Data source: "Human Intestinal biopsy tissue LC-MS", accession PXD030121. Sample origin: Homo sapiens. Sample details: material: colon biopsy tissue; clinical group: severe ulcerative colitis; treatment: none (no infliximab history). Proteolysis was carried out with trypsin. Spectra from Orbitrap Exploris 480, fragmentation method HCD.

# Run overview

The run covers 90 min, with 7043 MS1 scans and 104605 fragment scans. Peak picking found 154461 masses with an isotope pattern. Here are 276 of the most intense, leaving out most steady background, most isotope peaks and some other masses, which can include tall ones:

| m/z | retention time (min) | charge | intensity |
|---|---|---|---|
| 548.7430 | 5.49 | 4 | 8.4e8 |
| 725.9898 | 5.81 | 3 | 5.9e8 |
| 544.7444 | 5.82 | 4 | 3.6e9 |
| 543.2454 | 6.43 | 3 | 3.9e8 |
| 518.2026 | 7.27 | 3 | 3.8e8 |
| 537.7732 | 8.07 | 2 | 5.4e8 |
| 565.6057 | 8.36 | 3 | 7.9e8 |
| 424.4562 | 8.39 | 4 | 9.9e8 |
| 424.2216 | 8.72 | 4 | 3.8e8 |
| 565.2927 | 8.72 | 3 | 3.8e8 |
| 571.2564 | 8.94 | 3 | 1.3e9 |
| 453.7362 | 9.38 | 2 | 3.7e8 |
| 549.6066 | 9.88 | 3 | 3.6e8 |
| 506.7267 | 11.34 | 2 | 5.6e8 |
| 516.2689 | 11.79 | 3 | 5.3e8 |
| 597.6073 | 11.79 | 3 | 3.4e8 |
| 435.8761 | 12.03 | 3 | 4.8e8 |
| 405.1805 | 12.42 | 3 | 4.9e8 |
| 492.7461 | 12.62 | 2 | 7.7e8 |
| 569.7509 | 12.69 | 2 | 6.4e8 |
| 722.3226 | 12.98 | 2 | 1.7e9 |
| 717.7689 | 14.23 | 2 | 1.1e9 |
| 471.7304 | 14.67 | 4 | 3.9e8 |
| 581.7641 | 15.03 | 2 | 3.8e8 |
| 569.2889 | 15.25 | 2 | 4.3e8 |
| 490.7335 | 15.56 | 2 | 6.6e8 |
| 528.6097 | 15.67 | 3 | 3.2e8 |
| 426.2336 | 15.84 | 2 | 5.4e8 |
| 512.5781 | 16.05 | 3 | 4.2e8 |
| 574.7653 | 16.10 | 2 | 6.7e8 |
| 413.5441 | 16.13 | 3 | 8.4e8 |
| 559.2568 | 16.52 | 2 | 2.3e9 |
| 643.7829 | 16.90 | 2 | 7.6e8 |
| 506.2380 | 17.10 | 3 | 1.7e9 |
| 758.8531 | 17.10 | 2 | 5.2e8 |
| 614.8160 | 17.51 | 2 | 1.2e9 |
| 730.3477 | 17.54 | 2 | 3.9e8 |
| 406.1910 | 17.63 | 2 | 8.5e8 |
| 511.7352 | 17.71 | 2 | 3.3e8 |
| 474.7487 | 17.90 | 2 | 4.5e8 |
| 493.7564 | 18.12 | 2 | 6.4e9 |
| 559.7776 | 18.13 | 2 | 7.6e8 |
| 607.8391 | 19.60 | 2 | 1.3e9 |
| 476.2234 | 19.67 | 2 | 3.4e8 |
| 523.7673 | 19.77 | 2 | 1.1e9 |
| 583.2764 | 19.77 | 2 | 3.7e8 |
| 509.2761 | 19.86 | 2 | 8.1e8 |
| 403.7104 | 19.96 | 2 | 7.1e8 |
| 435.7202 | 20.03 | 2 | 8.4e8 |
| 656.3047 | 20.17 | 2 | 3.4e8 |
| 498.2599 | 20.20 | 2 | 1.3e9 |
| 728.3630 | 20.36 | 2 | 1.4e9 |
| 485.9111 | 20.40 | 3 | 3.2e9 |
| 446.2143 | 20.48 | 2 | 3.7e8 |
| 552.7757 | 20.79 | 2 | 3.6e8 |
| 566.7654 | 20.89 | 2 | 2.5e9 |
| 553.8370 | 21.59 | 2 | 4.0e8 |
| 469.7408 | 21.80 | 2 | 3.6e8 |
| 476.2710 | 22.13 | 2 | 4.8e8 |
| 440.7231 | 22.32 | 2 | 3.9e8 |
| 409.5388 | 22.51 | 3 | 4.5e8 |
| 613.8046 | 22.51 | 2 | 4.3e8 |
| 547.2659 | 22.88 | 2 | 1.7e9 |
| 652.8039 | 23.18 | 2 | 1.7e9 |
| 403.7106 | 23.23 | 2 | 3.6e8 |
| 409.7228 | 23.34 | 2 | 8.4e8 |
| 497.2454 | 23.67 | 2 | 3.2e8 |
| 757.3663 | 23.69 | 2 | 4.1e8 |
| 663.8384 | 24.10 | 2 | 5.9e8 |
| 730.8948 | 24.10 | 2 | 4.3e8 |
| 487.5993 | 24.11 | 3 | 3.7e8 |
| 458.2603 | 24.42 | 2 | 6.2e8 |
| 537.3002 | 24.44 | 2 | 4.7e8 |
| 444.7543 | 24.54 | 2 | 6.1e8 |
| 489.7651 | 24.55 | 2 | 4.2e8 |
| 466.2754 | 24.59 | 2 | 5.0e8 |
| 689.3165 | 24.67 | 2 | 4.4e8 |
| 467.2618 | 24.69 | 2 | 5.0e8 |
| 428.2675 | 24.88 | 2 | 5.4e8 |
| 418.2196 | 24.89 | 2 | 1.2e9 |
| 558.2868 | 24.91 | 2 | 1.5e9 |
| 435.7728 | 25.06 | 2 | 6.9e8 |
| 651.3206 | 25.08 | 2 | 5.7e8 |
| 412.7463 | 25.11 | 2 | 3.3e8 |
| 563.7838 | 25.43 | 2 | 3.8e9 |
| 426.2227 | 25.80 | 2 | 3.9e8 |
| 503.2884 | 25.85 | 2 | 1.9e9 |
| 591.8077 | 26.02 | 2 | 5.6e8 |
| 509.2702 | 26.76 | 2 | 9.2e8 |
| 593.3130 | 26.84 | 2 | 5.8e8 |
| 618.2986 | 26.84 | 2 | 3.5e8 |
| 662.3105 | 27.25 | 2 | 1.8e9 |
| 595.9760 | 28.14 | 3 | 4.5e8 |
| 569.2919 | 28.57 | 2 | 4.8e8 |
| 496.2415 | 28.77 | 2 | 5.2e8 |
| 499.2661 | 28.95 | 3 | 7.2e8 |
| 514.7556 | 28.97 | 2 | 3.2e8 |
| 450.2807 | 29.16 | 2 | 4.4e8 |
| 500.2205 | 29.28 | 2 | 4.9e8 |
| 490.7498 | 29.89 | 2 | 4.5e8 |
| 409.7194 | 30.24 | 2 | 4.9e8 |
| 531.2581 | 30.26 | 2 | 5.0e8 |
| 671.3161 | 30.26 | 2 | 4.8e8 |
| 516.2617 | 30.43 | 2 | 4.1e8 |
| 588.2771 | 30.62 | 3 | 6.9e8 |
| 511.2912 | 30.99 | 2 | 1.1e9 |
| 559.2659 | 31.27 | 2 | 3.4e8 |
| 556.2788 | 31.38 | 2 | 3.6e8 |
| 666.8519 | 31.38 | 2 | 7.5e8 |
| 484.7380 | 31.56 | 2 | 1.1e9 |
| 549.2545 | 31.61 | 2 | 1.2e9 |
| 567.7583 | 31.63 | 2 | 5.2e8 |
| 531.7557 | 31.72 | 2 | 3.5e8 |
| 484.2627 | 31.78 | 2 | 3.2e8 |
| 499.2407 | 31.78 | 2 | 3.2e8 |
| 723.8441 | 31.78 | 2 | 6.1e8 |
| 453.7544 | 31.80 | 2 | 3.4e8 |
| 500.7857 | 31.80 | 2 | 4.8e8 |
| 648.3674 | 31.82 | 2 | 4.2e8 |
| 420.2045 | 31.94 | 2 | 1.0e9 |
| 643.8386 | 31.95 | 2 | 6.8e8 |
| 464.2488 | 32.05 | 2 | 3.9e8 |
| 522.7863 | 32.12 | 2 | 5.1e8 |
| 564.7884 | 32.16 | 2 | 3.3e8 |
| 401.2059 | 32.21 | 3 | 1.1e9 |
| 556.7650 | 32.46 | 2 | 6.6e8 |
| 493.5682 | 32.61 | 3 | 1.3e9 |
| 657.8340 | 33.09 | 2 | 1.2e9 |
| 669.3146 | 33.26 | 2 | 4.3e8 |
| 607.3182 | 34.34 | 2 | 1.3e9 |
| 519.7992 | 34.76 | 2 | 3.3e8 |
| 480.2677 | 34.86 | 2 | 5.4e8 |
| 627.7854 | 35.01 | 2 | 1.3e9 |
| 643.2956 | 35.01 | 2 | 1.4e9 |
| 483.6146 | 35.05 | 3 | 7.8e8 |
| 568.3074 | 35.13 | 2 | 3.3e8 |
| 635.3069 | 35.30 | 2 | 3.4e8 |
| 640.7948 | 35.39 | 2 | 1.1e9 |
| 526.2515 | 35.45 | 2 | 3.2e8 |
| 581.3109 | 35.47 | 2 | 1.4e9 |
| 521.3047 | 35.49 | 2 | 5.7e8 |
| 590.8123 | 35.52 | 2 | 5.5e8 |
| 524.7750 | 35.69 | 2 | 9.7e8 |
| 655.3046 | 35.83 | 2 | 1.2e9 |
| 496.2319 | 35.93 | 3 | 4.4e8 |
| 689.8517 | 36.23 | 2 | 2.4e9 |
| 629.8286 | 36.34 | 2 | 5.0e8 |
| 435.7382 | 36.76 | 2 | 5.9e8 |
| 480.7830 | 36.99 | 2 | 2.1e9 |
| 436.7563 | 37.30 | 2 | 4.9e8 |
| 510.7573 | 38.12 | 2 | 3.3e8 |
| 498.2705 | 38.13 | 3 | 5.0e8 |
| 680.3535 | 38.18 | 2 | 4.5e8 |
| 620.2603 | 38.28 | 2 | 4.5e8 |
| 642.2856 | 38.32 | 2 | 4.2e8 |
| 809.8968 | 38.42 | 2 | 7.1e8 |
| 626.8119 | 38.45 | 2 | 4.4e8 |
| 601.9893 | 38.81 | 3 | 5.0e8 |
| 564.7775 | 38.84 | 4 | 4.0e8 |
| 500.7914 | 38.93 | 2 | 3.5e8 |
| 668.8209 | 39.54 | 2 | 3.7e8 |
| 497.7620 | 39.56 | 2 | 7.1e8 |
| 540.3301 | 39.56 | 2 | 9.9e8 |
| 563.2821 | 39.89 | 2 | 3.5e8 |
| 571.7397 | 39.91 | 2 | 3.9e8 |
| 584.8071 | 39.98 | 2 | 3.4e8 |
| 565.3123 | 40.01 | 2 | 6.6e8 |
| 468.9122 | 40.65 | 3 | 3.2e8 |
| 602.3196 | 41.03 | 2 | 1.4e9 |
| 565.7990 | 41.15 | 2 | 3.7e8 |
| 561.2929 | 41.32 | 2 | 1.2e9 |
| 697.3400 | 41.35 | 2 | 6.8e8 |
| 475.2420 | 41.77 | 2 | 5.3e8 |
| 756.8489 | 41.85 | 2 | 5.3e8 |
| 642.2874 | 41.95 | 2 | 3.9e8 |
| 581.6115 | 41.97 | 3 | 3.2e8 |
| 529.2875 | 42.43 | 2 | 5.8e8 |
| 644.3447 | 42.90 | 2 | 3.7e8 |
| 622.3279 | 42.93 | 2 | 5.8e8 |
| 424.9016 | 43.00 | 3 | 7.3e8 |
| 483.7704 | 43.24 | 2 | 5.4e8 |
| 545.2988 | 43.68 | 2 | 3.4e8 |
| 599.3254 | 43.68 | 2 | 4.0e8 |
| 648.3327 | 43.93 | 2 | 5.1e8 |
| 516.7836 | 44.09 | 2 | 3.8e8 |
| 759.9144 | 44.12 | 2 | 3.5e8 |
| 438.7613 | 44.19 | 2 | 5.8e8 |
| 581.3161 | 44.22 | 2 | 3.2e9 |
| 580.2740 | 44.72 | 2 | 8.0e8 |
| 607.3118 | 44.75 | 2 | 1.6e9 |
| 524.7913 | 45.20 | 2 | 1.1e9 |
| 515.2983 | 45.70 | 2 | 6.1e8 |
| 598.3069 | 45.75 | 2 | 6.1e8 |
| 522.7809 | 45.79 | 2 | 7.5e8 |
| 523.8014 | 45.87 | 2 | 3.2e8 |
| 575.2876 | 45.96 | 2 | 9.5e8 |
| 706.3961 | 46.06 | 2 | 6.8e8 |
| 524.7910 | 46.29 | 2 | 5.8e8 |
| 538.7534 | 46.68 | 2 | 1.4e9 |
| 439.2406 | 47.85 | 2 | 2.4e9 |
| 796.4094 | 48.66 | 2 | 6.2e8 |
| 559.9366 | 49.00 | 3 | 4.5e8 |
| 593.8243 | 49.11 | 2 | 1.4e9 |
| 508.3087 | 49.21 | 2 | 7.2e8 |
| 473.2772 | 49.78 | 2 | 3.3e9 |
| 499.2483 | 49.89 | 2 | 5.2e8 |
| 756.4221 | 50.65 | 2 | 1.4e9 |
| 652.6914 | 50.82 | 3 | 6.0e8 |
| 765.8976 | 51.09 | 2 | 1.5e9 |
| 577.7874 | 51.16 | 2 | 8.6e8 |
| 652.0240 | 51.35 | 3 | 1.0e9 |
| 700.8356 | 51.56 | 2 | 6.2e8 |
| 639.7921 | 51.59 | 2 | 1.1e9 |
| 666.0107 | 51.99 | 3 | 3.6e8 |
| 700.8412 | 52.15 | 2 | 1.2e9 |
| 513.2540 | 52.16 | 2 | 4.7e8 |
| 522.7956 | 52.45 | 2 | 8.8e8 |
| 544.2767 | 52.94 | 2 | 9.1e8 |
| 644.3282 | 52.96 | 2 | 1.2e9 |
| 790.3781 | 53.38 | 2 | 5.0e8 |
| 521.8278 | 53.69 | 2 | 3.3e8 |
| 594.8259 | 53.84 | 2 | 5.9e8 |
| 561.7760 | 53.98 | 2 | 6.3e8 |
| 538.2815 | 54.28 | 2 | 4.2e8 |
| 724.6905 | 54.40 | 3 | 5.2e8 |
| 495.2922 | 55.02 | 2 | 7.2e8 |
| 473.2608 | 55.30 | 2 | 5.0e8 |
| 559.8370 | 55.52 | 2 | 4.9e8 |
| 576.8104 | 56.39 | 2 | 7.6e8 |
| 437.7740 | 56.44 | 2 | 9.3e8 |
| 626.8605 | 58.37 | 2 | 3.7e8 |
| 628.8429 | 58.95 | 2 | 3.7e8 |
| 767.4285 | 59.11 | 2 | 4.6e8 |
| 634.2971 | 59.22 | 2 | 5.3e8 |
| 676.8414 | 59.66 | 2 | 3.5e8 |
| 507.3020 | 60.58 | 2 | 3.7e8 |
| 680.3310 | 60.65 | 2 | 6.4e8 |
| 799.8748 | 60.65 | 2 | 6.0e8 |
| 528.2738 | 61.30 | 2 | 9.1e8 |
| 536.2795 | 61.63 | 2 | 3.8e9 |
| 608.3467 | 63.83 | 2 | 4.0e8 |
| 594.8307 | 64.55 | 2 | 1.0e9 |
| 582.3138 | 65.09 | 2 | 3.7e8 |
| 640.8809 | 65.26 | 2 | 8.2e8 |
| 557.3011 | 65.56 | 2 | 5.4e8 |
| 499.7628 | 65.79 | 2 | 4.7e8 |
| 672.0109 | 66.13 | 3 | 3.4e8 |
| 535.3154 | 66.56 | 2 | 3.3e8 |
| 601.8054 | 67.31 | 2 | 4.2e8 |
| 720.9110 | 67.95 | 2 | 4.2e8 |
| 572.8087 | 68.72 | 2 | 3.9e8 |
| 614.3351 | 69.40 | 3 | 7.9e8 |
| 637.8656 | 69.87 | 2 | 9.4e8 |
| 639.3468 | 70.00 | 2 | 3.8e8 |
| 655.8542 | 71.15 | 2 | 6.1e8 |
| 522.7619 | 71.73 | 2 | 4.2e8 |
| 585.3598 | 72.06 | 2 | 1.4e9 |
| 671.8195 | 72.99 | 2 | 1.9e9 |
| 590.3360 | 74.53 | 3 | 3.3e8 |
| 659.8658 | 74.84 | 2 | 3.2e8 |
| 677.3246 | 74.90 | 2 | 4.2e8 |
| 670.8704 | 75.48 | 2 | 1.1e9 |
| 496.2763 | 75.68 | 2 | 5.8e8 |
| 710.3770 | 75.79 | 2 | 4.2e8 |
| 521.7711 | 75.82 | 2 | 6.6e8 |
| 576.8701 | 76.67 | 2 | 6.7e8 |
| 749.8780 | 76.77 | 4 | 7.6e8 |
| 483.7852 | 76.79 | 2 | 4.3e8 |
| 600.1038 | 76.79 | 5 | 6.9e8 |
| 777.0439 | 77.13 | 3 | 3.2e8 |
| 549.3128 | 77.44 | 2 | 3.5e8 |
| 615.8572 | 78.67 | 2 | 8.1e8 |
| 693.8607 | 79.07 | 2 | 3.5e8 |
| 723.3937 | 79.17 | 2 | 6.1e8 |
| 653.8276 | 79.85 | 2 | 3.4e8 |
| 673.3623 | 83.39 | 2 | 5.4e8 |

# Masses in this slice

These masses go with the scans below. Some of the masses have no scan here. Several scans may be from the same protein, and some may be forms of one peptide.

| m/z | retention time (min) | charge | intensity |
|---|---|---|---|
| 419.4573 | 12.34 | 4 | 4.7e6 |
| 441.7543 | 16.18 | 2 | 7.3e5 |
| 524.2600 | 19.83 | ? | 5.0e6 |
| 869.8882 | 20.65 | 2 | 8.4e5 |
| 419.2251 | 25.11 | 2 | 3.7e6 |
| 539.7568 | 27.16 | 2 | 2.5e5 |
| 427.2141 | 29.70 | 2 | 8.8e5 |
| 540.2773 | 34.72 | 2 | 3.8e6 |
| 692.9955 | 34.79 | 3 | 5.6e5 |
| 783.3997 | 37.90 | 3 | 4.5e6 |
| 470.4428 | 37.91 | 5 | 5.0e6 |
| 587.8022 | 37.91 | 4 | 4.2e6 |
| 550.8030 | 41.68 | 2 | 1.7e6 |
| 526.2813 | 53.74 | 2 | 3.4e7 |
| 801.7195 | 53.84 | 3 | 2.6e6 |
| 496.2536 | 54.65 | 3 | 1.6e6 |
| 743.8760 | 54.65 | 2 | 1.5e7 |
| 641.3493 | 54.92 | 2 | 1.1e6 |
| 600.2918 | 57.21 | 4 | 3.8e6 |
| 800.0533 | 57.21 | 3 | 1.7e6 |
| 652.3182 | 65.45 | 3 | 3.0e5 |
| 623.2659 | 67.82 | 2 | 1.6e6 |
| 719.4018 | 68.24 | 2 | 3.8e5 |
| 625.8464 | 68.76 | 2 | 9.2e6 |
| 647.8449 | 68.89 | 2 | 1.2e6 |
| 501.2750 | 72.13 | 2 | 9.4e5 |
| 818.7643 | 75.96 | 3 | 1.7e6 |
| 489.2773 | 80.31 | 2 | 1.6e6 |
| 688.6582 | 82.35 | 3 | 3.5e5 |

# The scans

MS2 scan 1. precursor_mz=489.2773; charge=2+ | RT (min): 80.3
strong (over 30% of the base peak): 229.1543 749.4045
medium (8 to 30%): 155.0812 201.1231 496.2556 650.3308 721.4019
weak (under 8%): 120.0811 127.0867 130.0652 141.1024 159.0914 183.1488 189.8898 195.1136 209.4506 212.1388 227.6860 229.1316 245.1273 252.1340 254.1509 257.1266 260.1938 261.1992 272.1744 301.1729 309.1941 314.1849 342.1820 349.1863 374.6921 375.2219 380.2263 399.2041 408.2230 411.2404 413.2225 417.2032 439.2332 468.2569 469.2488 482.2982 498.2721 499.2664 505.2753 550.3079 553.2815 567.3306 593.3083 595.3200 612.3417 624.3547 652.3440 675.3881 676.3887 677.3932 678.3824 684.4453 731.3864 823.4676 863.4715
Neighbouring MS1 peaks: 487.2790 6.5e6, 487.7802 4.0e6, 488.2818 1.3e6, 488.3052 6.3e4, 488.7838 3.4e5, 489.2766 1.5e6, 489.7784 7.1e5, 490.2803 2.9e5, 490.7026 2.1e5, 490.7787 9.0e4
Peak labels: [(229.1543, "y2 +PL"), (482.2982, "y5 +PGV"), (823.4676, "y8 +PPF"), (155.0812, "b2 +GP"), (252.1340, "b3 +P"), (349.1863, "b4 +P"), (496.2556, "b5 +F"), (593.3083, "b6 +P"), (650.3308, "b7 +G"), (749.4045, "b8 +V"), (731.3864, "b8-H2O"), (127.0867, "a2"), (468.2569, "a5"), (721.4019, "a8"), (195.1136, "int. PP"), (245.1273, "int. PF"), (254.1509, "int. PGV"), (342.1820, "int. PPF"), (399.2041, "int. PFPG"), (439.2332, "int. PPPF"), (498.2721, "int. PFPGV"), (595.3200, "int. PPFPGV"), (120.0811, "immonium F")]
Likeliest peptide: GPPPFPGVPL (confidence 0.99)
From: Transport and Golgi organization protein 1 homolog (MIA3, Q5JRA6)

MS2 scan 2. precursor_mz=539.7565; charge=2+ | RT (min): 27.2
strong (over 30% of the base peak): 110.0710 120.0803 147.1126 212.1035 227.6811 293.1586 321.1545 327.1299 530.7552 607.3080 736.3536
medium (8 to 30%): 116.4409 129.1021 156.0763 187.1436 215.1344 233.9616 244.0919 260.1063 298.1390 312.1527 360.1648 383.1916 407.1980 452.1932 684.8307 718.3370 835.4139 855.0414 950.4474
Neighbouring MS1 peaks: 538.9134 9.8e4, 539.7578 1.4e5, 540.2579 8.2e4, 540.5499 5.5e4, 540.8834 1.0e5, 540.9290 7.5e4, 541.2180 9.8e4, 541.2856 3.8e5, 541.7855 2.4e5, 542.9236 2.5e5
Peak labels: [(147.1126, "y1 +K"), (407.1980, "y3 +ME"), (607.3080, "y5 +SL"), (736.3536, "y6 +E"), (835.4139, "y7 +V"), (950.4474, "y8 +D"), (244.0919, "b2 +QD"), (129.1021, "y1-H2O"), (718.3370, "y6-H2O"), (360.1648, "y6-NH3^2"), (530.7552, "precursor-H2O^2")]
Likeliest peptide: QDVESLMEK (confidence 0.99)
From: Coiled-coil domain-containing protein 91 (CCDC91, Q7Z6B0)

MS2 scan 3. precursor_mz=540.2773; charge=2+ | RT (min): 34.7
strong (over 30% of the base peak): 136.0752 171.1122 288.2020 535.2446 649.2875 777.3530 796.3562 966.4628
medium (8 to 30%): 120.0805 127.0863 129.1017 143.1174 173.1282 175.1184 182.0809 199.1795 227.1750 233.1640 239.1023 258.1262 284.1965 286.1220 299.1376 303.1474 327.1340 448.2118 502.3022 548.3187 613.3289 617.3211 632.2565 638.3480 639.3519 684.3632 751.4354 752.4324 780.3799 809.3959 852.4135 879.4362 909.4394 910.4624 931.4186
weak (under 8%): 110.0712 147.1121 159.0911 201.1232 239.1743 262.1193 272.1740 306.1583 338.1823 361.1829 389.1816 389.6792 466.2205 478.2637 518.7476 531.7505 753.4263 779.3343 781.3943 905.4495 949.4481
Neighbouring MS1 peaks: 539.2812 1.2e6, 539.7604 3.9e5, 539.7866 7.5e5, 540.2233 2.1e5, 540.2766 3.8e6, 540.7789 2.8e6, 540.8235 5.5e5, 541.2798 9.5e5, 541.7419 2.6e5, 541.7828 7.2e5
Peak labels: [(175.1184, "y1 +R"), (361.1829, "y3 +AD"), (448.2118, "y4 +S"), (535.2446, "y5 +S"), (649.2875, "y6 +N"), (796.3562, "y7 +F"), (909.4394, "y8 +L"), (966.4628, "y9 +G"), (171.1122, "b2 +IG"), (284.1965, "b3 +L"), (632.2565, "y6-NH3"), (779.3343, "y7-NH3"), (389.6792, "y7-H2O^2"), (143.1174, "a2"), (262.1193, "int. FN"), (120.0805, "immonium F")]
Likeliest peptide: IGLFNSSADR (confidence 0.99)
From: Glycogen [starch] synthase, muscle (GYS1, P13807)

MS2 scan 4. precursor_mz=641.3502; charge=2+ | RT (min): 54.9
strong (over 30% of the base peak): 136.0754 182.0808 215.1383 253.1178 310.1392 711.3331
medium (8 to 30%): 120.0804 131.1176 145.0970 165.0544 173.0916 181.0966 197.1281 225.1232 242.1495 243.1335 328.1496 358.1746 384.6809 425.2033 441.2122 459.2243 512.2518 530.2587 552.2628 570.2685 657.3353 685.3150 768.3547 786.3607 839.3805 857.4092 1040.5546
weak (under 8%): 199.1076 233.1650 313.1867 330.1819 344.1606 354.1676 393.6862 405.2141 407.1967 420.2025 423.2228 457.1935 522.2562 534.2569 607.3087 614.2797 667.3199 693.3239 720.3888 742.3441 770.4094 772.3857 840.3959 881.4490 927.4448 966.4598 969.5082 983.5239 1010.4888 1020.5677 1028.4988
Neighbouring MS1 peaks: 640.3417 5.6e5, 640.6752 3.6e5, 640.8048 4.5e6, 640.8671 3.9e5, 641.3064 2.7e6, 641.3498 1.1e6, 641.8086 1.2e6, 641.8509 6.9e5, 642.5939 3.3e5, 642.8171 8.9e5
Peak labels: [(423.2228, "y4"), (657.3353, "y6 +PH"), (770.4094, "y7 +L"), (969.5082, "y9 +AQ"), (1040.5546, "y10 +A"), (242.1495, "b2 +LQ"), (313.1867, "b3 +A"), (405.2141, "y4-H2O"), (881.4490, "y8-NH3"), (225.1232, "b2-NH3"), (120.0804, "immonium F")]
Likeliest peptide: LQAAQLPHTGVF (confidence 0.80)
From: Macrosialin (CD68, P34810), if the peptide is right

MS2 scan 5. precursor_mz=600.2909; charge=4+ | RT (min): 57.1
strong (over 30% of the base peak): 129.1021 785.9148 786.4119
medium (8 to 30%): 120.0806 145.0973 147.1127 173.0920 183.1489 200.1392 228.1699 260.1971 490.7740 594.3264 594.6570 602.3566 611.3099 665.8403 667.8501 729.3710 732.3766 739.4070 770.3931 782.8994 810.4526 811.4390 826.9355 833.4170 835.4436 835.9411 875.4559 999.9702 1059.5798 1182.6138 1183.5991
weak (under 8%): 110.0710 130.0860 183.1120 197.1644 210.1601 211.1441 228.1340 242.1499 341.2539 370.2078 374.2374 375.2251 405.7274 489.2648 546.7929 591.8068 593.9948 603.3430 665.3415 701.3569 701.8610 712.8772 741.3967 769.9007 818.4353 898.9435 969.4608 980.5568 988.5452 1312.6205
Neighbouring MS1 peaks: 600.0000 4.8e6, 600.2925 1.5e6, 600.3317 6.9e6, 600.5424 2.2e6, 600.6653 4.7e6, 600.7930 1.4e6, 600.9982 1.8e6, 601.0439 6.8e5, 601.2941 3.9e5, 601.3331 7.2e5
Peak labels: [(147.1127, "y1 +K"), (546.7929, "y9^2"), (611.3099, "y10^2 +E"), (667.8501, "y11^2 +L"), (732.3766, "y12^2 +E"), (782.8994, "y13^2 +T"), (833.4170, "y14^2 +T"), (898.9435, "y15^2 +M"), (999.9702, "y17^2 +SD"), (228.1340, "b2 +NL"), (129.1021, "y1-H2O"), (130.0860, "y1-NH3"), (786.4119, "y6-NH3"), (200.1392, "a2"), (110.0710, "immonium H"), (120.0806, "immonium F")]
Likeliest peptide: NLTASDMTTELEAFAHRPEHK (confidence 0.99)
From: Caspase-1 (CASP1, P29466)

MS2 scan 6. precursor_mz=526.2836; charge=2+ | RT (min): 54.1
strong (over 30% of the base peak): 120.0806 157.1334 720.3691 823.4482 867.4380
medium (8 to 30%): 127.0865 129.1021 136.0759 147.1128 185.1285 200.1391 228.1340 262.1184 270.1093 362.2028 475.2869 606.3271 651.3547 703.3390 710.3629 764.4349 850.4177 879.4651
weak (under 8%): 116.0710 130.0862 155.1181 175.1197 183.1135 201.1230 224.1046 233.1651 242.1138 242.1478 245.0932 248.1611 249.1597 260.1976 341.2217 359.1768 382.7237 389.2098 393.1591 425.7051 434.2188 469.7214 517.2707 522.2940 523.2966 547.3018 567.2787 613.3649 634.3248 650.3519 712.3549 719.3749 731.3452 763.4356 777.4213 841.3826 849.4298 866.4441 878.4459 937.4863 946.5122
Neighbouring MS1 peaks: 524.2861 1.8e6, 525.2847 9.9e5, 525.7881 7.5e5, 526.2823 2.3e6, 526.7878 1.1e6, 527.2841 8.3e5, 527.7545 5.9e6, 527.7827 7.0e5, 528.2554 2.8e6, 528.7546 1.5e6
Peak labels: [(147.1128, "y1 +K"), (248.1611, "y2 +T"), (362.2028, "y3 +N"), (475.2869, "y4 +L"), (606.3271, "y5 +M"), (720.3691, "y6 +N"), (867.4380, "y7 +F"), (434.2188, "y7^2"), (185.1285, "b2 +AI"), (129.1021, "y1-H2O"), (130.0862, "y1-NH3"), (703.3390, "y6-NH3"), (849.4298, "y7-H2O"), (850.4177, "y7-NH3"), (425.7051, "y7-NH3^2"), (157.1334, "a2"), (200.1391, "int. LN-CO"), (228.1340, "int. LN"), (262.1184, "int. FN"), (359.1768, "int. NML"), (393.1591, "int. FNM"), (120.0806, "immonium F")]
Likeliest peptide: AIFNMLNTK (confidence 0.99)
From: Caspase-1 (CASP1, P29466)

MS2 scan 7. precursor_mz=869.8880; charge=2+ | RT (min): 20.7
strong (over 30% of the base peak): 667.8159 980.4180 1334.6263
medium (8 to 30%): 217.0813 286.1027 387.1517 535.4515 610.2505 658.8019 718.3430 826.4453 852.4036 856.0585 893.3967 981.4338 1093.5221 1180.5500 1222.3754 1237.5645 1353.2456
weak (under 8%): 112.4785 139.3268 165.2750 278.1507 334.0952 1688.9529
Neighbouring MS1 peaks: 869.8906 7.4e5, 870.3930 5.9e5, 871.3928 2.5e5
Peak labels: [(278.1507, "y2 +MK"), (893.3967, "y8"), (980.4180, "y9 +S"), (1093.5221, "y10 +L"), (1180.5500, "y11 +S"), (1237.5645, "y12 +G"), (1334.6263, "y13 +P"), (667.8159, "y13^2"), (718.3430, "y14^2 +T"), (217.0813, "b2 +SE"), (658.8019, "y13-H2O^2"), (286.1027, "b3-H2O"), (387.1517, "b4-H2O")]
Likeliest peptide: SESTPGSLSGTEQAEMK (confidence 0.99)
From: Ankyrin-1 (ANK1, P16157)

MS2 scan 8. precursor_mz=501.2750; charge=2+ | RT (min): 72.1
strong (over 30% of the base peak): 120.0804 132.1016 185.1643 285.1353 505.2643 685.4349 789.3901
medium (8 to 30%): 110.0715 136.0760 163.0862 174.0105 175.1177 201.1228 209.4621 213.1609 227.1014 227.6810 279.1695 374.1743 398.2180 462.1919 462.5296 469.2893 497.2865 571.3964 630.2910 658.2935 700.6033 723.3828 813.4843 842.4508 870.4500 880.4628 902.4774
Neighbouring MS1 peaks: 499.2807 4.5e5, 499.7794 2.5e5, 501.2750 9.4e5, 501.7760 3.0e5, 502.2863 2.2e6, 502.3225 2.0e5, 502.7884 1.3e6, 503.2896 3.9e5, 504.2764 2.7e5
Peak labels: [(132.1016, "y1 +L"), (279.1695, "y2 +F"), (505.2643, "y4 +PE"), (789.3901, "y6 +FH"), (902.4774, "y7 +I"), (213.1609, "b2 +VI"), (497.2865, "b4 +FH"), (723.3828, "b6 +PE"), (870.4500, "b7 +F"), (185.1643, "a2"), (469.2893, "a4"), (842.4508, "a7"), (227.1014, "int. PE"), (285.1353, "int. FH"), (398.2180, "int. IFH"), (110.0715, "immonium H"), (120.0804, "immonium F")]
Likeliest peptide: VIFHPEFL (confidence 0.98)
From: Glycogen [starch] synthase, muscle (GYS1, P13807)

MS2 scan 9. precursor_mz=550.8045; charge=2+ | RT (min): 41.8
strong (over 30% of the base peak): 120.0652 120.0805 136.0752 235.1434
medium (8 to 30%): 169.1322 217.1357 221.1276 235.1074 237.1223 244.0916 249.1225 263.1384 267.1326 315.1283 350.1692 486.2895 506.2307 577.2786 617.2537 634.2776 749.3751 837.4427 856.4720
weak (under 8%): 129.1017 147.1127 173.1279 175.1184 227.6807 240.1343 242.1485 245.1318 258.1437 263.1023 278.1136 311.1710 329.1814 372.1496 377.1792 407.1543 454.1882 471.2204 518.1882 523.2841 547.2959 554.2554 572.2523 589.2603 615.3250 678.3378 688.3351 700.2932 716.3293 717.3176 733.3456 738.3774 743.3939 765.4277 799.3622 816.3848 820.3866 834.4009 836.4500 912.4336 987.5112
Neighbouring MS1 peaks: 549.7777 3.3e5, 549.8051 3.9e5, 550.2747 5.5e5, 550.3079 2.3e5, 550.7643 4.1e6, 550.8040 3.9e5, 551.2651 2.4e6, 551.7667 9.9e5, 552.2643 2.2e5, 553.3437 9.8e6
Peak labels: [(147.1127, "y1 +K"), (486.2895, "y4 +PLE"), (743.3939, "y6 +QE"), (856.4720, "y7 +L"), (987.5112, "y8 +M"), (245.1318, "b2 +LM"), (615.3250, "b5 +LQE"), (129.1017, "y1-H2O"), (258.1437, "y2-H2O"), (217.1357, "a2")]
Likeliest peptide: LMLQEPLEK (confidence 0.90)
From: Cytochrome c oxidase assembly protein COX19 (COX19, Q49B96)

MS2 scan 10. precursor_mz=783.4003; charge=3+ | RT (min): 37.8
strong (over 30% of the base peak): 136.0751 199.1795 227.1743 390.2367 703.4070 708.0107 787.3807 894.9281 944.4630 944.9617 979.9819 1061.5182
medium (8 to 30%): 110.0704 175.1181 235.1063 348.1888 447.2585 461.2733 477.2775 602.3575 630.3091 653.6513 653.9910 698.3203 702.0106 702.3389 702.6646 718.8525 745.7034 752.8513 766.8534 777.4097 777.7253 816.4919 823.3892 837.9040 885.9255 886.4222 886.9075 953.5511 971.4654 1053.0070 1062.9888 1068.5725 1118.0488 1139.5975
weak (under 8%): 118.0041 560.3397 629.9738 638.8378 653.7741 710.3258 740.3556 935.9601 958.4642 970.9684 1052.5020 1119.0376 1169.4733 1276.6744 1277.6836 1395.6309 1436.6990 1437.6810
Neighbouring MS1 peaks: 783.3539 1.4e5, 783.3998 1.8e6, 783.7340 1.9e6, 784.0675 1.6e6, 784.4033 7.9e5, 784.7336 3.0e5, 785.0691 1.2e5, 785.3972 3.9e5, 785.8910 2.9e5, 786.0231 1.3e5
Peak labels: [(175.1181, "y1 +R"), (602.3575, "y6"), (703.4070, "y7 +T"), (816.4919, "y8 +I"), (953.5511, "y9 +H"), (477.2775, "y9^2"), (1068.5725, "y10 +D"), (1139.5975, "y11 +A"), (1276.6744, "y12 +H"), (638.8378, "y12^2"), (1436.6990, "y13 +C(cam)"), (718.8525, "y13^2"), (787.3807, "y14^2 +H"), (837.9040, "y15^2 +T"), (894.9281, "y16^2 +N"), (944.4630, "y17^2 +V"), (979.9819, "y18^2 +A"), (653.6513, "y18^3"), (1061.5182, "y19^2 +Y"), (708.0107, "y19^3"), (1118.0488, "y20^2 +L"), (745.7034, "y20^3"), (227.1743, "b2 +LL"), (390.2367, "b3 +Y"), (461.2733, "b4 +A"), (560.3397, "b5 +V"), (1395.6309, "b12"), (698.3203, "b12^2"), (766.8534, "b13^2 +H"), (823.3892, "b14^2 +I"), (885.9255, "y16-H2O^2"), (886.4222, "y16-NH3^2"), (935.9601, "y17-NH3^2"), (970.9684, "y18-H2O^2"), (971.4654, "y18-NH3^2"), (1052.5020, "y19-H2O^2"), (1053.0070, "y19-NH3^2"), (199.1795, "a2"), (777.7253, "precursor-NH3^3"), (235.1063, "int. YA"), (348.1888, "int. LYA"), (447.2585, "int. LYAV"), (110.0704, "immonium H"), (136.0751, "immonium Y"), (653.9910, "y18^3 isotope"), (944.9617, "y17^2 isotope"), (1277.6836, "y12 isotope")]
Likeliest peptide: LLYAVNTHC(cam)HADHITGSGLLR (confidence 0.99)
From: Persulfide dioxygenase ETHE1, mitochondrial (ETHE1, O95571)

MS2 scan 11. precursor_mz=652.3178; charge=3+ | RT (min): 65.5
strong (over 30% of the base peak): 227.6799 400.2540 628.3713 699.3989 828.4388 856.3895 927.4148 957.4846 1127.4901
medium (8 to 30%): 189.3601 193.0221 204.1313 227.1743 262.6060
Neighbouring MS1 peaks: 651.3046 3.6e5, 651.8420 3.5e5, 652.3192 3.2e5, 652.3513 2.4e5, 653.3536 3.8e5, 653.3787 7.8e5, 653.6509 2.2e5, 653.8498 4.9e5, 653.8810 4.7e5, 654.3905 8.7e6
Peak labels: [(400.2540, "y4"), (628.3713, "y6 +EV"), (699.3989, "y7 +A"), (828.4388, "y8 +E"), (957.4846, "y9 +E"), (856.3895, "b8"), (927.4148, "b9 +A"), (1127.4901, "b11 +AE")]
Likeliest peptide: SPGELAWDAAEEAEVPGVK (confidence 0.90)
From: Chloride intracellular channel protein 6 (CLIC6, Q96NY7)

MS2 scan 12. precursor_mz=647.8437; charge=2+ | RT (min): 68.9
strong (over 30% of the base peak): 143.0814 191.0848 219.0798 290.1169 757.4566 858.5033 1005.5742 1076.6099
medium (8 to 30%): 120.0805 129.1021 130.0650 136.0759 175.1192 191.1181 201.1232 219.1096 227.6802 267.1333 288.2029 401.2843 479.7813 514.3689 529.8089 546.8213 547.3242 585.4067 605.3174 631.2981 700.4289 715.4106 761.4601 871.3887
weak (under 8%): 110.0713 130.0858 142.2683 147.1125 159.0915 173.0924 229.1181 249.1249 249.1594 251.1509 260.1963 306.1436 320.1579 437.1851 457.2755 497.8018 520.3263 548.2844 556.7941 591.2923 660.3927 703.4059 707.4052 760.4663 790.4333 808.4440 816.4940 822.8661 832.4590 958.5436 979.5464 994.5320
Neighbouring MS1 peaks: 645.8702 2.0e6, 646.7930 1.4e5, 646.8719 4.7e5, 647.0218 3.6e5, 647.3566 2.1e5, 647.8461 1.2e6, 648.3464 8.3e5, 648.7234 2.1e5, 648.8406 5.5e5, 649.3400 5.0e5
Peak labels: [(175.1192, "y1 +R"), (288.2029, "y2 +I"), (401.2843, "y3 +L"), (514.3689, "y4 +L"), (585.4067, "y5 +A"), (700.4289, "y6 +D"), (757.4566, "y7 +G"), (858.5033, "y8 +T"), (1005.5742, "y9 +F"), (1076.6099, "y10 +A"), (219.0798, "b2 +SM"), (290.1169, "b3 +A"), (437.1851, "b4 +F"), (191.0848, "a2"), (249.1249, "int. FT"), (306.1436, "int. FTG"), (320.1579, "int. AFT"), (120.0805, "immonium F")]
Likeliest peptide: SMAFTGDALLIR (confidence 0.99)
From: Persulfide dioxygenase ETHE1, mitochondrial (ETHE1, O95571)

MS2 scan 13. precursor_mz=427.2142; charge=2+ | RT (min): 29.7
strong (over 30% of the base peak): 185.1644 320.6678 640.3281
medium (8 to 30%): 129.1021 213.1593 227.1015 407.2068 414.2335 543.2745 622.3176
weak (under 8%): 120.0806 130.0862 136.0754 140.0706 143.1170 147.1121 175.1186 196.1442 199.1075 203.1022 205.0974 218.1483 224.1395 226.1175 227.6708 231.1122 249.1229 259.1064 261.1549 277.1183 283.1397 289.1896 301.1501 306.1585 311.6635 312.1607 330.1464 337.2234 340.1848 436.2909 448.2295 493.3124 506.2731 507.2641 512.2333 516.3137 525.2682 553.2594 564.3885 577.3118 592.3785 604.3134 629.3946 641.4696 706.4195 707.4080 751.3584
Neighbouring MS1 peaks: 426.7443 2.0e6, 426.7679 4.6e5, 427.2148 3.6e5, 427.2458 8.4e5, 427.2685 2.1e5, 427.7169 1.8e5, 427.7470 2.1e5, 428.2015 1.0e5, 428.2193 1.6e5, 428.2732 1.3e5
Peak labels: [(175.1186, "y1 +R"), (306.1585, "y2 +M"), (407.2068, "y3 +T"), (506.2731, "y4 +V"), (577.3118, "y5 +A"), (277.1183, "b2 +EF"), (259.1064, "b2-H2O"), (330.1464, "b3-H2O"), (249.1229, "a2"), (120.0806, "immonium F")]
Likeliest peptide: EFAVTMR (confidence 0.75)
From: Docking protein 2 (DOK2, O60496), if the peptide is right

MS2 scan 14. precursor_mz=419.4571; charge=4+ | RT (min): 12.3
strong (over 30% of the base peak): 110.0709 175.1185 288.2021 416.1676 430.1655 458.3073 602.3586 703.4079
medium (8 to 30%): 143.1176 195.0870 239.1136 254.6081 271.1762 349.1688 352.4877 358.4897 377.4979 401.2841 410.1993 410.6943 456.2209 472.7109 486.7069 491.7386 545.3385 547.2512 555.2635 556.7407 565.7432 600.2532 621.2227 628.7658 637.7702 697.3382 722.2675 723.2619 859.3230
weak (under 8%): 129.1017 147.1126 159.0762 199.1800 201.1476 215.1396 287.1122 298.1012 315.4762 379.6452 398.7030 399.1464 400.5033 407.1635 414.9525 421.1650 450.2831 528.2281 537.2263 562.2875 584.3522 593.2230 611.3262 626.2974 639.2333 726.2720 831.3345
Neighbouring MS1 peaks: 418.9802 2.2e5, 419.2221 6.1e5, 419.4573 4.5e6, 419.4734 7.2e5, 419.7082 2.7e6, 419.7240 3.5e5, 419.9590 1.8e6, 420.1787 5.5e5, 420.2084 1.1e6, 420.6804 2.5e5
Against scan 10, this peptide measures about 673.38 Da lighter. Recurring here: that scan's y1, y6 and y7. Moved by the same mass, divided by the ion's charge: scan 10's b12 to 722.2675 (b6 here), b13^2 to 430.1655 (b7^2 here), b14^2 to 486.7069 (b8^2 here).
Peak labels: [(175.1185, "y1 +R"), (288.2021, "y2 +L"), (401.2841, "y3 +L"), (201.1476, "y3^2"), (458.3073, "y4 +G"), (545.3385, "y5 +S"), (602.3586, "y6 +G"), (703.4079, "y7 +T"), (239.1136, "b2 +TH"), (399.1464, "b3 +C(cam)"), (722.2675, "b6 +HAD"), (859.3230, "b7 +H"), (430.1655, "b7^2"), (287.1122, "b7^3"), (486.7069, "b8^2 +I"), (537.2263, "b9^2 +T"), (358.4897, "b9^3"), (565.7432, "b10^2 +G"), (377.4979, "b10^3"), (637.7702, "b12^2 +SG"), (271.1762, "y2-NH3"), (584.3522, "y6-H2O"), (421.1650, "b7-H2O^2"), (528.2281, "b9-H2O^2"), (556.7407, "b10-H2O^2"), (600.2532, "b11-H2O^2"), (628.7658, "b12-H2O^2"), (831.3345, "a7"), (414.9525, "precursor-H2O^4"), (159.0762, "int. TG"), (215.1396, "int. IT"), (110.0709, "immonium H")]
Likeliest peptide: THC(cam)HADHITGSGLLR (confidence 0.99)
From: Persulfide dioxygenase ETHE1, mitochondrial (ETHE1, O95571)

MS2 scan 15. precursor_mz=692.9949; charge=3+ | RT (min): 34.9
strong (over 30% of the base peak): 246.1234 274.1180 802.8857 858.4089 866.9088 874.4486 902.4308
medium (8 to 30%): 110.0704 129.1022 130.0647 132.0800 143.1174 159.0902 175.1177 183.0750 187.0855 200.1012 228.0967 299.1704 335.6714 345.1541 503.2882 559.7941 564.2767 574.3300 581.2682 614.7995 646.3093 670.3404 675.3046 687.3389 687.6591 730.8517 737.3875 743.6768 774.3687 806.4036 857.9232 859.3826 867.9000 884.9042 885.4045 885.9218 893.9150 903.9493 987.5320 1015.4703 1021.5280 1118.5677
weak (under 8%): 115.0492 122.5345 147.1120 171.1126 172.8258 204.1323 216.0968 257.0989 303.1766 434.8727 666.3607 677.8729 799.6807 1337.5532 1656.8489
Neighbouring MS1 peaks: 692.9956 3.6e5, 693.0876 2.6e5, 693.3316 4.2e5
Peak labels: [(175.1177, "y1 +R"), (303.1766, "y2 +Q"), (503.2882, "y4 +SL"), (574.3300, "y5 +A"), (737.3875, "y6 +Y"), (874.4486, "y7 +H"), (987.5320, "y8 +L"), (687.3389, "y11^2 +EQE"), (730.8517, "y12^2 +S"), (774.3687, "y13^2 +S"), (802.8857, "y14^2 +G"), (866.9088, "y15^2 +Q"), (902.4308, "y16^2 +A"), (274.1180, "b2 +SW"), (345.1541, "b3 +A"), (858.4089, "y15-NH3^2"), (893.9150, "y16-NH3^2"), (246.1234, "a2"), (200.1012, "int. AQ"), (110.0704, "immonium H"), (159.0902, "immonium W")]
Likeliest peptide: SWAQGSSEQELHYASLQR (confidence 0.99)
From: Leukocyte-specific transcript 1 protein (LST1, O00453)

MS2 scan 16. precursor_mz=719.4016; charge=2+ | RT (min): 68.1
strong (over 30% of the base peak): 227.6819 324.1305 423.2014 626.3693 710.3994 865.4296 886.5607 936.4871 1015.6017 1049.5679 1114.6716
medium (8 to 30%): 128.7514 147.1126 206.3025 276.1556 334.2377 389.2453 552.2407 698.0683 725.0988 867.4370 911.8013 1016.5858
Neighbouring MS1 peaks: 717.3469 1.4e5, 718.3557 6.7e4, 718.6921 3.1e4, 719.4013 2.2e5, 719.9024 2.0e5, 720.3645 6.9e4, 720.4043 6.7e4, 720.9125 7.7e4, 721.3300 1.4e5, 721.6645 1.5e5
Peak labels: [(147.1126, "y1 +K"), (276.1556, "y2 +E"), (389.2453, "y3 +L"), (886.5607, "y8"), (1015.6017, "y9 +E"), (1114.6716, "y10 +V"), (626.3693, "y11^2 +H"), (324.1305, "b3 +EGH"), (423.2014, "b4 +V"), (552.2407, "b5 +E"), (936.4871, "b9"), (1049.5679, "b10 +L"), (710.3994, "precursor-H2O^2")]
Likeliest peptide: EGHVETVLALLEK (confidence 0.95)
From: Ankyrin-1 (ANK1, P16157)

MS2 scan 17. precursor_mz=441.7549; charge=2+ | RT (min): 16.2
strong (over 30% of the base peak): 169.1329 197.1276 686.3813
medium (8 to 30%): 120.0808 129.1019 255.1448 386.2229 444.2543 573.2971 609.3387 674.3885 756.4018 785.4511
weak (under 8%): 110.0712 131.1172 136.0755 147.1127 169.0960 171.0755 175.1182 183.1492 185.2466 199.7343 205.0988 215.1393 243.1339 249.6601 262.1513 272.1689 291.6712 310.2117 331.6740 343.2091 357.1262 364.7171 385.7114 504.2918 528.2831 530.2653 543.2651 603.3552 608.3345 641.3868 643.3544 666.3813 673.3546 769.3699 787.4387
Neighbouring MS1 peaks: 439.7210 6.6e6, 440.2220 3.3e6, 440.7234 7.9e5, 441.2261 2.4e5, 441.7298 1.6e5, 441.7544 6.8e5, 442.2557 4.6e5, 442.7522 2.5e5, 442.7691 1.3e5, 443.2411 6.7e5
Peak labels: [(175.1182, "y1 +R"), (272.1689, "y2 +P"), (343.2091, "y3 +A"), (444.2543, "y4 +T"), (573.2971, "y5 +E"), (686.3813, "y6 +L"), (785.4511, "y7 +V"), (197.1276, "b2 +PV"), (310.2117, "b3 +L"), (255.1448, "y2-NH3"), (169.1329, "a2"), (169.0960, "int. AP"), (215.1393, "int. LE-CO"), (243.1339, "int. LE")]
Likeliest peptide: PVLETAPR (confidence 0.99)
From: Persulfide dioxygenase ETHE1, mitochondrial (ETHE1, O95571)

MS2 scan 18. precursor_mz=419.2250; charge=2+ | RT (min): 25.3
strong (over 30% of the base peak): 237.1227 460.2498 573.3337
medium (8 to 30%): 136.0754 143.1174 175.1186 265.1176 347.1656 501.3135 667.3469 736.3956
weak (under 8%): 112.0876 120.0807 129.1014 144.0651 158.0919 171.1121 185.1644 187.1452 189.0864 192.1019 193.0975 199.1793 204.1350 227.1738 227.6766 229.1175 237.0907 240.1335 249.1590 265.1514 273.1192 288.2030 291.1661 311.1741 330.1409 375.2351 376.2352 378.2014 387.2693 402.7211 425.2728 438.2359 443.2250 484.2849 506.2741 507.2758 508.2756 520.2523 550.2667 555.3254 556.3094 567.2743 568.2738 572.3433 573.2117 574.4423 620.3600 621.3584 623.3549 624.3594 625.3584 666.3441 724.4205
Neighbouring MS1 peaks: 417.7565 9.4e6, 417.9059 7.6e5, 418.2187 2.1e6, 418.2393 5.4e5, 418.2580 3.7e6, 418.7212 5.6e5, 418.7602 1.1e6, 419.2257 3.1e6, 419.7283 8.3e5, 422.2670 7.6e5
Peak labels: [(175.1186, "y1 +R"), (347.1656, "y3 +GD"), (460.2498, "y4 +L"), (573.3337, "y5 +L"), (736.3956, "y6 +Y"), (265.1176, "b2 +TY"), (378.2014, "b3 +L"), (158.0919, "y1-NH3"), (273.1192, "y2-NH3"), (330.1409, "y3-NH3"), (443.2250, "y4-NH3"), (555.3254, "y5-H2O"), (556.3094, "y5-NH3"), (237.1227, "a2"), (143.1174, "int. LG-CO"), (171.1121, "int. LG"), (199.1793, "int. LL-CO"), (227.1738, "int. LL"), (112.0876, "immonium R-NH3"), (136.0754, "immonium Y")]
Likeliest peptide: TYLLGDR (confidence 0.99)
From: Persulfide dioxygenase ETHE1, mitochondrial (ETHE1, O95571)

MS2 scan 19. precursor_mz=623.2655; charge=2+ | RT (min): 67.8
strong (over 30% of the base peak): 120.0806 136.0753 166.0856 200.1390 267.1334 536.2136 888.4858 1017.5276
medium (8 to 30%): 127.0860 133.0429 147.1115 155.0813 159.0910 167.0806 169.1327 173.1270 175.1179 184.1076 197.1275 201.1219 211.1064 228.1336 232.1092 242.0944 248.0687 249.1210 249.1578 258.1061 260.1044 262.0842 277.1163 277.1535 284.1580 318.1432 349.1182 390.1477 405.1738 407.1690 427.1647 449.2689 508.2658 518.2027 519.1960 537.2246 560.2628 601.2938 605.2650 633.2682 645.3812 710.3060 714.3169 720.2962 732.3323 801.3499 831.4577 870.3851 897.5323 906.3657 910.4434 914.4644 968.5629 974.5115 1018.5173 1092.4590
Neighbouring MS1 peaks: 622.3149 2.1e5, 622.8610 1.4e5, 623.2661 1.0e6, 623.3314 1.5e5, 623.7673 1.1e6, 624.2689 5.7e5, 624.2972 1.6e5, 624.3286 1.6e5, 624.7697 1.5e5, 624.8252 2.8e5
Peak labels: [(166.0856, "y1 +F"), (267.1334, "y2 +T"), (427.1647, "y3 +C(cam)"), (710.3060, "y6 +PVS"), (260.1044, "b2 +QM"), (407.1690, "b3 +F"), (536.2136, "b4 +E"), (633.2682, "b5 +P"), (732.3323, "b6 +V"), (249.1210, "y2-H2O"), (242.0944, "b2-H2O"), (390.1477, "b3-NH3"), (518.2027, "b4-H2O"), (519.1960, "b4-NH3"), (714.3169, "b6-H2O"), (801.3499, "b7-H2O"), (232.1092, "a2"), (284.1580, "int. PVS"), (349.1182, "int. SC(cam)T"), (120.0806, "immonium F"), (133.0429, "immonium C(cam)")]
Likeliest peptide: QMFEPVSC(cam)TF (confidence 0.99)
From: Persulfide dioxygenase ETHE1, mitochondrial (ETHE1, O95571)

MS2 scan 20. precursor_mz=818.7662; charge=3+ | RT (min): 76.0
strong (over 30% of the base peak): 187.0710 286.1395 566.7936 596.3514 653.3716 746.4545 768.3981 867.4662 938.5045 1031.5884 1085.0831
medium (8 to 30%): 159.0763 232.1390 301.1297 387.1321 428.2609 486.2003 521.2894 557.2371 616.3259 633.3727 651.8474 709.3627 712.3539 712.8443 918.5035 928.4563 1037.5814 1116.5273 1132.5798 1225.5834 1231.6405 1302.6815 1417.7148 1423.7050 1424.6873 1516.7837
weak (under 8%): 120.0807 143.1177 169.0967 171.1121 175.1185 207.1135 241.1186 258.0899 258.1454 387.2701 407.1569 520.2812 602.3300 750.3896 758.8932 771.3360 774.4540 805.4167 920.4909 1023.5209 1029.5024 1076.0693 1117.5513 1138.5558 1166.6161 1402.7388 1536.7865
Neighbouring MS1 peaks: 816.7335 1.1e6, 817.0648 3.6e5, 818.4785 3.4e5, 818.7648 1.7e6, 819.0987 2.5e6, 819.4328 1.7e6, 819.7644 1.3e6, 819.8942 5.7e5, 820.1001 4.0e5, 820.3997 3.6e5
Peak labels: [(175.1185, "y1 +R"), (232.1390, "y2 +G"), (428.2609, "y4 +PV"), (596.3514, "y6 +PA"), (653.3716, "y7 +G"), (768.3981, "y8 +D"), (867.4662, "y9 +V"), (938.5045, "y10 +A"), (1037.5814, "y11 +V"), (1166.6161, "y12 +E"), (1423.7050, "y14 +PC(cam)"), (712.3539, "y14^2"), (1536.7865, "y15 +L"), (1085.0831, "y21^2"), (187.0710, "b2 +DA"), (286.1395, "b3 +V"), (805.4167, "b8"), (918.5035, "b9 +L"), (1031.5884, "b10 +L"), (1417.7148, "b13 +PC(cam)E"), (709.3627, "b13^2"), (1516.7837, "b14 +V"), (758.8932, "b14^2"), (750.3896, "y8-H2O"), (920.4909, "y10-H2O"), (1076.0693, "y21-H2O^2"), (159.0763, "a2"), (258.1454, "a3"), (143.1177, "int. AV-CO"), (169.0967, "int. PA"), (171.1121, "int. AV"), (258.0899, "int. PC(cam)"), (387.1321, "int. PC(cam)E"), (486.2003, "int. PC(cam)EV"), (557.2371, "int. PC(cam)EVA"), (633.3727, "int. PATLHL")]
Likeliest peptide: DAVPATLHLLPC(cam)EVAVDGPAPVGR (confidence 0.99)
From: Ribonuclease H2 subunit C (RNASEH2C, Q8TDP1)

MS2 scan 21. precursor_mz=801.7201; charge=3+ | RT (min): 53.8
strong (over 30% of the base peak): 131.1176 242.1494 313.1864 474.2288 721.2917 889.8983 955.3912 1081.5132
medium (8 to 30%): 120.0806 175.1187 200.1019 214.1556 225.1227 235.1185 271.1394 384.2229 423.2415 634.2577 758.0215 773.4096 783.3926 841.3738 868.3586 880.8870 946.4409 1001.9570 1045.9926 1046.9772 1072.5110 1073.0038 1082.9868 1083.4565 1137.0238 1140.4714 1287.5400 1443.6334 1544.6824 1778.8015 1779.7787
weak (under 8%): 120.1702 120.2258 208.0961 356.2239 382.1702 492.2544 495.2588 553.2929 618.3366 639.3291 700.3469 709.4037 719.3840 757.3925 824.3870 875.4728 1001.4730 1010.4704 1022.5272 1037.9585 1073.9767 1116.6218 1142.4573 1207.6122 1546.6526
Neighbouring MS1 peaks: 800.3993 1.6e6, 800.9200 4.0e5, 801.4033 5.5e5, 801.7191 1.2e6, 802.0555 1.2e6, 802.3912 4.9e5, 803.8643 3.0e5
Peak labels: [(175.1187, "y1 +R"), (474.2288, "y4 +PSD"), (634.2577, "y5 +C(cam)"), (721.2917, "y6 +S"), (868.3586, "y7 +F"), (955.3912, "y8 +S"), (1083.4565, "y9 +Q"), (1140.4714, "y10 +G"), (1287.5400, "y11 +F"), (1443.6334, "y13 +GV"), (1544.6824, "y14 +T"), (841.3738, "y15^2 +H"), (1778.8015, "y16 +P"), (889.8983, "y16^2"), (946.4409, "y17^2 +L"), (1010.4704, "y18^2 +Q"), (1045.9926, "y19^2 +A"), (1081.5132, "y20^2 +A"), (242.1494, "b2 +LQ"), (313.1864, "b3 +A"), (384.2229, "b4 +A"), (1116.6218, "b11"), (880.8870, "y16-H2O^2"), (1001.4730, "y18-H2O^2"), (1001.9570, "y18-NH3^2"), (1072.5110, "y20-H2O^2"), (1073.0038, "y20-NH3^2"), (1137.0238, "y21-NH3^2"), (225.1227, "b2-NH3"), (495.2588, "b5-NH3"), (214.1556, "a2"), (200.1019, "int. QA"), (235.1185, "int. PH"), (271.1394, "int. QAA"), (492.2544, "int. PHTGV"), (120.0806, "immonium F")]
Likeliest peptide: LQAAQLPHTGVFGQSFSC(cam)PSDR (confidence 0.99)
From: Macrosialin (CD68, P34810)

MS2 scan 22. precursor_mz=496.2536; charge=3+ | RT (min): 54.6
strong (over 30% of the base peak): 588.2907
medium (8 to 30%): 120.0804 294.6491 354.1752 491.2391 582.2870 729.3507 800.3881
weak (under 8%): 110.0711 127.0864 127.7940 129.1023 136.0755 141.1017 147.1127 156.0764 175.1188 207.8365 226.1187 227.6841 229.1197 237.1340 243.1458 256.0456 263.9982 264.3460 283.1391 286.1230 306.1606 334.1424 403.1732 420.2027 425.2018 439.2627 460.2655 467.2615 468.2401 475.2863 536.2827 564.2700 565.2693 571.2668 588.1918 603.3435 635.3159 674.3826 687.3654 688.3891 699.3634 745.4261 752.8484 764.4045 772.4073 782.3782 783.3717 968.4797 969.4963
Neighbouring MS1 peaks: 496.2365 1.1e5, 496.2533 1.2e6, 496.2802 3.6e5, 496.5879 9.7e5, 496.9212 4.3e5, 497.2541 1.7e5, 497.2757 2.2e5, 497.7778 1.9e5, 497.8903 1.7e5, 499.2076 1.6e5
Peak labels: [(175.1188, "y1 +R"), (306.1606, "y2 +M"), (420.2027, "y3 +N"), (491.2391, "y4 +A"), (588.2907, "y5 +P"), (294.6491, "y5^2"), (687.3654, "y6 +V"), (226.1187, "b2 +PQ"), (354.1752, "b3 +Q"), (467.2615, "b4 +I"), (582.2870, "b5 +D"), (729.3507, "b6 +F"), (800.3881, "b7 +A"), (403.1732, "y3-NH3"), (571.2668, "y5-NH3"), (782.3782, "b7-H2O"), (783.3717, "b7-NH3"), (439.2627, "a4"), (229.1197, "int. ID"), (283.1391, "int. PAN"), (334.1424, "int. DFA"), (120.0804, "immonium F")]
Likeliest peptide: PQQIDFAVPANMR (confidence 0.99)
From: Persulfide dioxygenase ETHE1, mitochondrial (ETHE1, O95571)

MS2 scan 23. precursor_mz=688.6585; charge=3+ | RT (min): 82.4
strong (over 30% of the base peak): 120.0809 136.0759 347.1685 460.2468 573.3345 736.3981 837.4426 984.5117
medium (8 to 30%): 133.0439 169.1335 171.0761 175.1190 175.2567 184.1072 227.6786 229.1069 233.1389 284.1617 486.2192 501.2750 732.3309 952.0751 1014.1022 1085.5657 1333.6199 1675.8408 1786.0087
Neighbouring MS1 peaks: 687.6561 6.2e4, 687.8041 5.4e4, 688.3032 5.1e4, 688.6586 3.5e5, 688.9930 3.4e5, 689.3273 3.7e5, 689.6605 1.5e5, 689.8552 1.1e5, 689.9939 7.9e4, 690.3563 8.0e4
Compared with scan 19, this peptide measures about 818.44 Da heavier. Shared peaks include that scan's b6. Moved by the same mass: that scan's y1 to 984.5117 (y8 here), y2 to 1085.5657 (y9 here).
Peak labels: [(175.1190, "y1 +R"), (347.1685, "y3 +GD"), (460.2468, "y4 +L"), (573.3345, "y5 +L"), (736.3981, "y6 +Y"), (837.4426, "y7 +T"), (984.5117, "y8 +F"), (1085.5657, "y9 +T"), (732.3309, "b6"), (284.1617, "int. PVS"), (120.0809, "immonium F"), (133.0439, "immonium C(cam)"), (136.0759, "immonium Y")]
Likeliest peptide: QMFEPVSC(cam)TFTYLLGDR (confidence 0.99)
From: Persulfide dioxygenase ETHE1, mitochondrial (ETHE1, O95571)

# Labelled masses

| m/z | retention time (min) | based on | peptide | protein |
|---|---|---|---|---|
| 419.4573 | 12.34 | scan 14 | THC(cam)HADHITGSGLLR | ETHE1 |
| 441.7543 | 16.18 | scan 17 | PVLETAPR | ETHE1 |
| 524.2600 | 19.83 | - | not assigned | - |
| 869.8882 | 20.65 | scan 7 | SESTPGSLSGTEQAEMK | ANK1 |
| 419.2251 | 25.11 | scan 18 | TYLLGDR | ETHE1 |
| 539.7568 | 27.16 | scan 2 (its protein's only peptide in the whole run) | QDVESLMEK | CCDC91 (rests on one peptide) |
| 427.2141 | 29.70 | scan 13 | EFAVTMR (uncertain) | DOK2, if the peptide is right |
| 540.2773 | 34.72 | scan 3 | IGLFNSSADR | GYS1 |
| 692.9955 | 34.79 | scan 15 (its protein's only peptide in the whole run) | SWAQGSSEQELHYASLQR | LST1 (rests on one peptide) |
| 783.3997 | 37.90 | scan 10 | LLYAVNTHC(cam)HADHITGSGLLR | ETHE1 |
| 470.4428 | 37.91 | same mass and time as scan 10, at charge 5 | LLYAVNTHC(cam)HADHITGSGLLR | ETHE1 |
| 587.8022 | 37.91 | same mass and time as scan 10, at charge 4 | LLYAVNTHC(cam)HADHITGSGLLR | ETHE1 |
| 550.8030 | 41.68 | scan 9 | LMLQEPLEK | COX19 |
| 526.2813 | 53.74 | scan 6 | AIFNMLNTK | CASP1 |
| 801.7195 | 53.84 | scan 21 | LQAAQLPHTGVFGQSFSC(cam)PSDR | CD68 |
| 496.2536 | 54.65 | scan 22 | PQQIDFAVPANMR | ETHE1 |
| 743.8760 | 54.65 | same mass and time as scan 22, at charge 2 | PQQIDFAVPANMR | ETHE1 |
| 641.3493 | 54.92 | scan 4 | LQAAQLPHTGVF (uncertain) | CD68, if the peptide is right |
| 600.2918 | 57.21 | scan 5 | NLTASDMTTELEAFAHRPEHK | CASP1 |
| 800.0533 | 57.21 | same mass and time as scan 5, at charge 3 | NLTASDMTTELEAFAHRPEHK | CASP1 |
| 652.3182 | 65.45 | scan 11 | SPGELAWDAAEEAEVPGVK | CLIC6 |
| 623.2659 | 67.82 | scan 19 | QMFEPVSC(cam)TF | ETHE1 |
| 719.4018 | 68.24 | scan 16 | EGHVETVLALLEK | ANK1 |
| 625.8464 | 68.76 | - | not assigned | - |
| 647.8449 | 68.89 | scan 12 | SMAFTGDALLIR | ETHE1 |
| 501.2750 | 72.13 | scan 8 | VIFHPEFL | GYS1 |
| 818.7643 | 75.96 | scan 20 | DAVPATLHLLPC(cam)EVAVDGPAPVGR | RNASEH2C |
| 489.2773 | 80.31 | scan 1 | GPPPFPGVPL | MIA3 |
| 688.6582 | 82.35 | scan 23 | QMFEPVSC(cam)TFTYLLGDR | ETHE1 |

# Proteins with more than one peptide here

- Scans 3 and 8: 2 peptides of Glycogen [starch] synthase, muscle (GYS1, P13807). These scans cover residues 463-472 and 475-482 of its 737 residues.
- Scans 5 and 6: 2 peptides of Caspase-1 (CASP1, P29466). These scans cover residues 205-225 and 260-268 of its 404 residues.
- Scans 7 and 16: 2 peptides of Ankyrin-1 (ANK1, P16157). These scans cover residues 513-525 and 1390-1406 of its 1881 residues.
- Scans 10, 12, 14, 17, 18, 19, 22 and 23: 8 peptides of Persulfide dioxygenase ETHE1, mitochondrial (ETHE1, O95571). These scans cover residues 27-43, 53-60, 72-92, 148-159 and 234-246 of its 254 residues.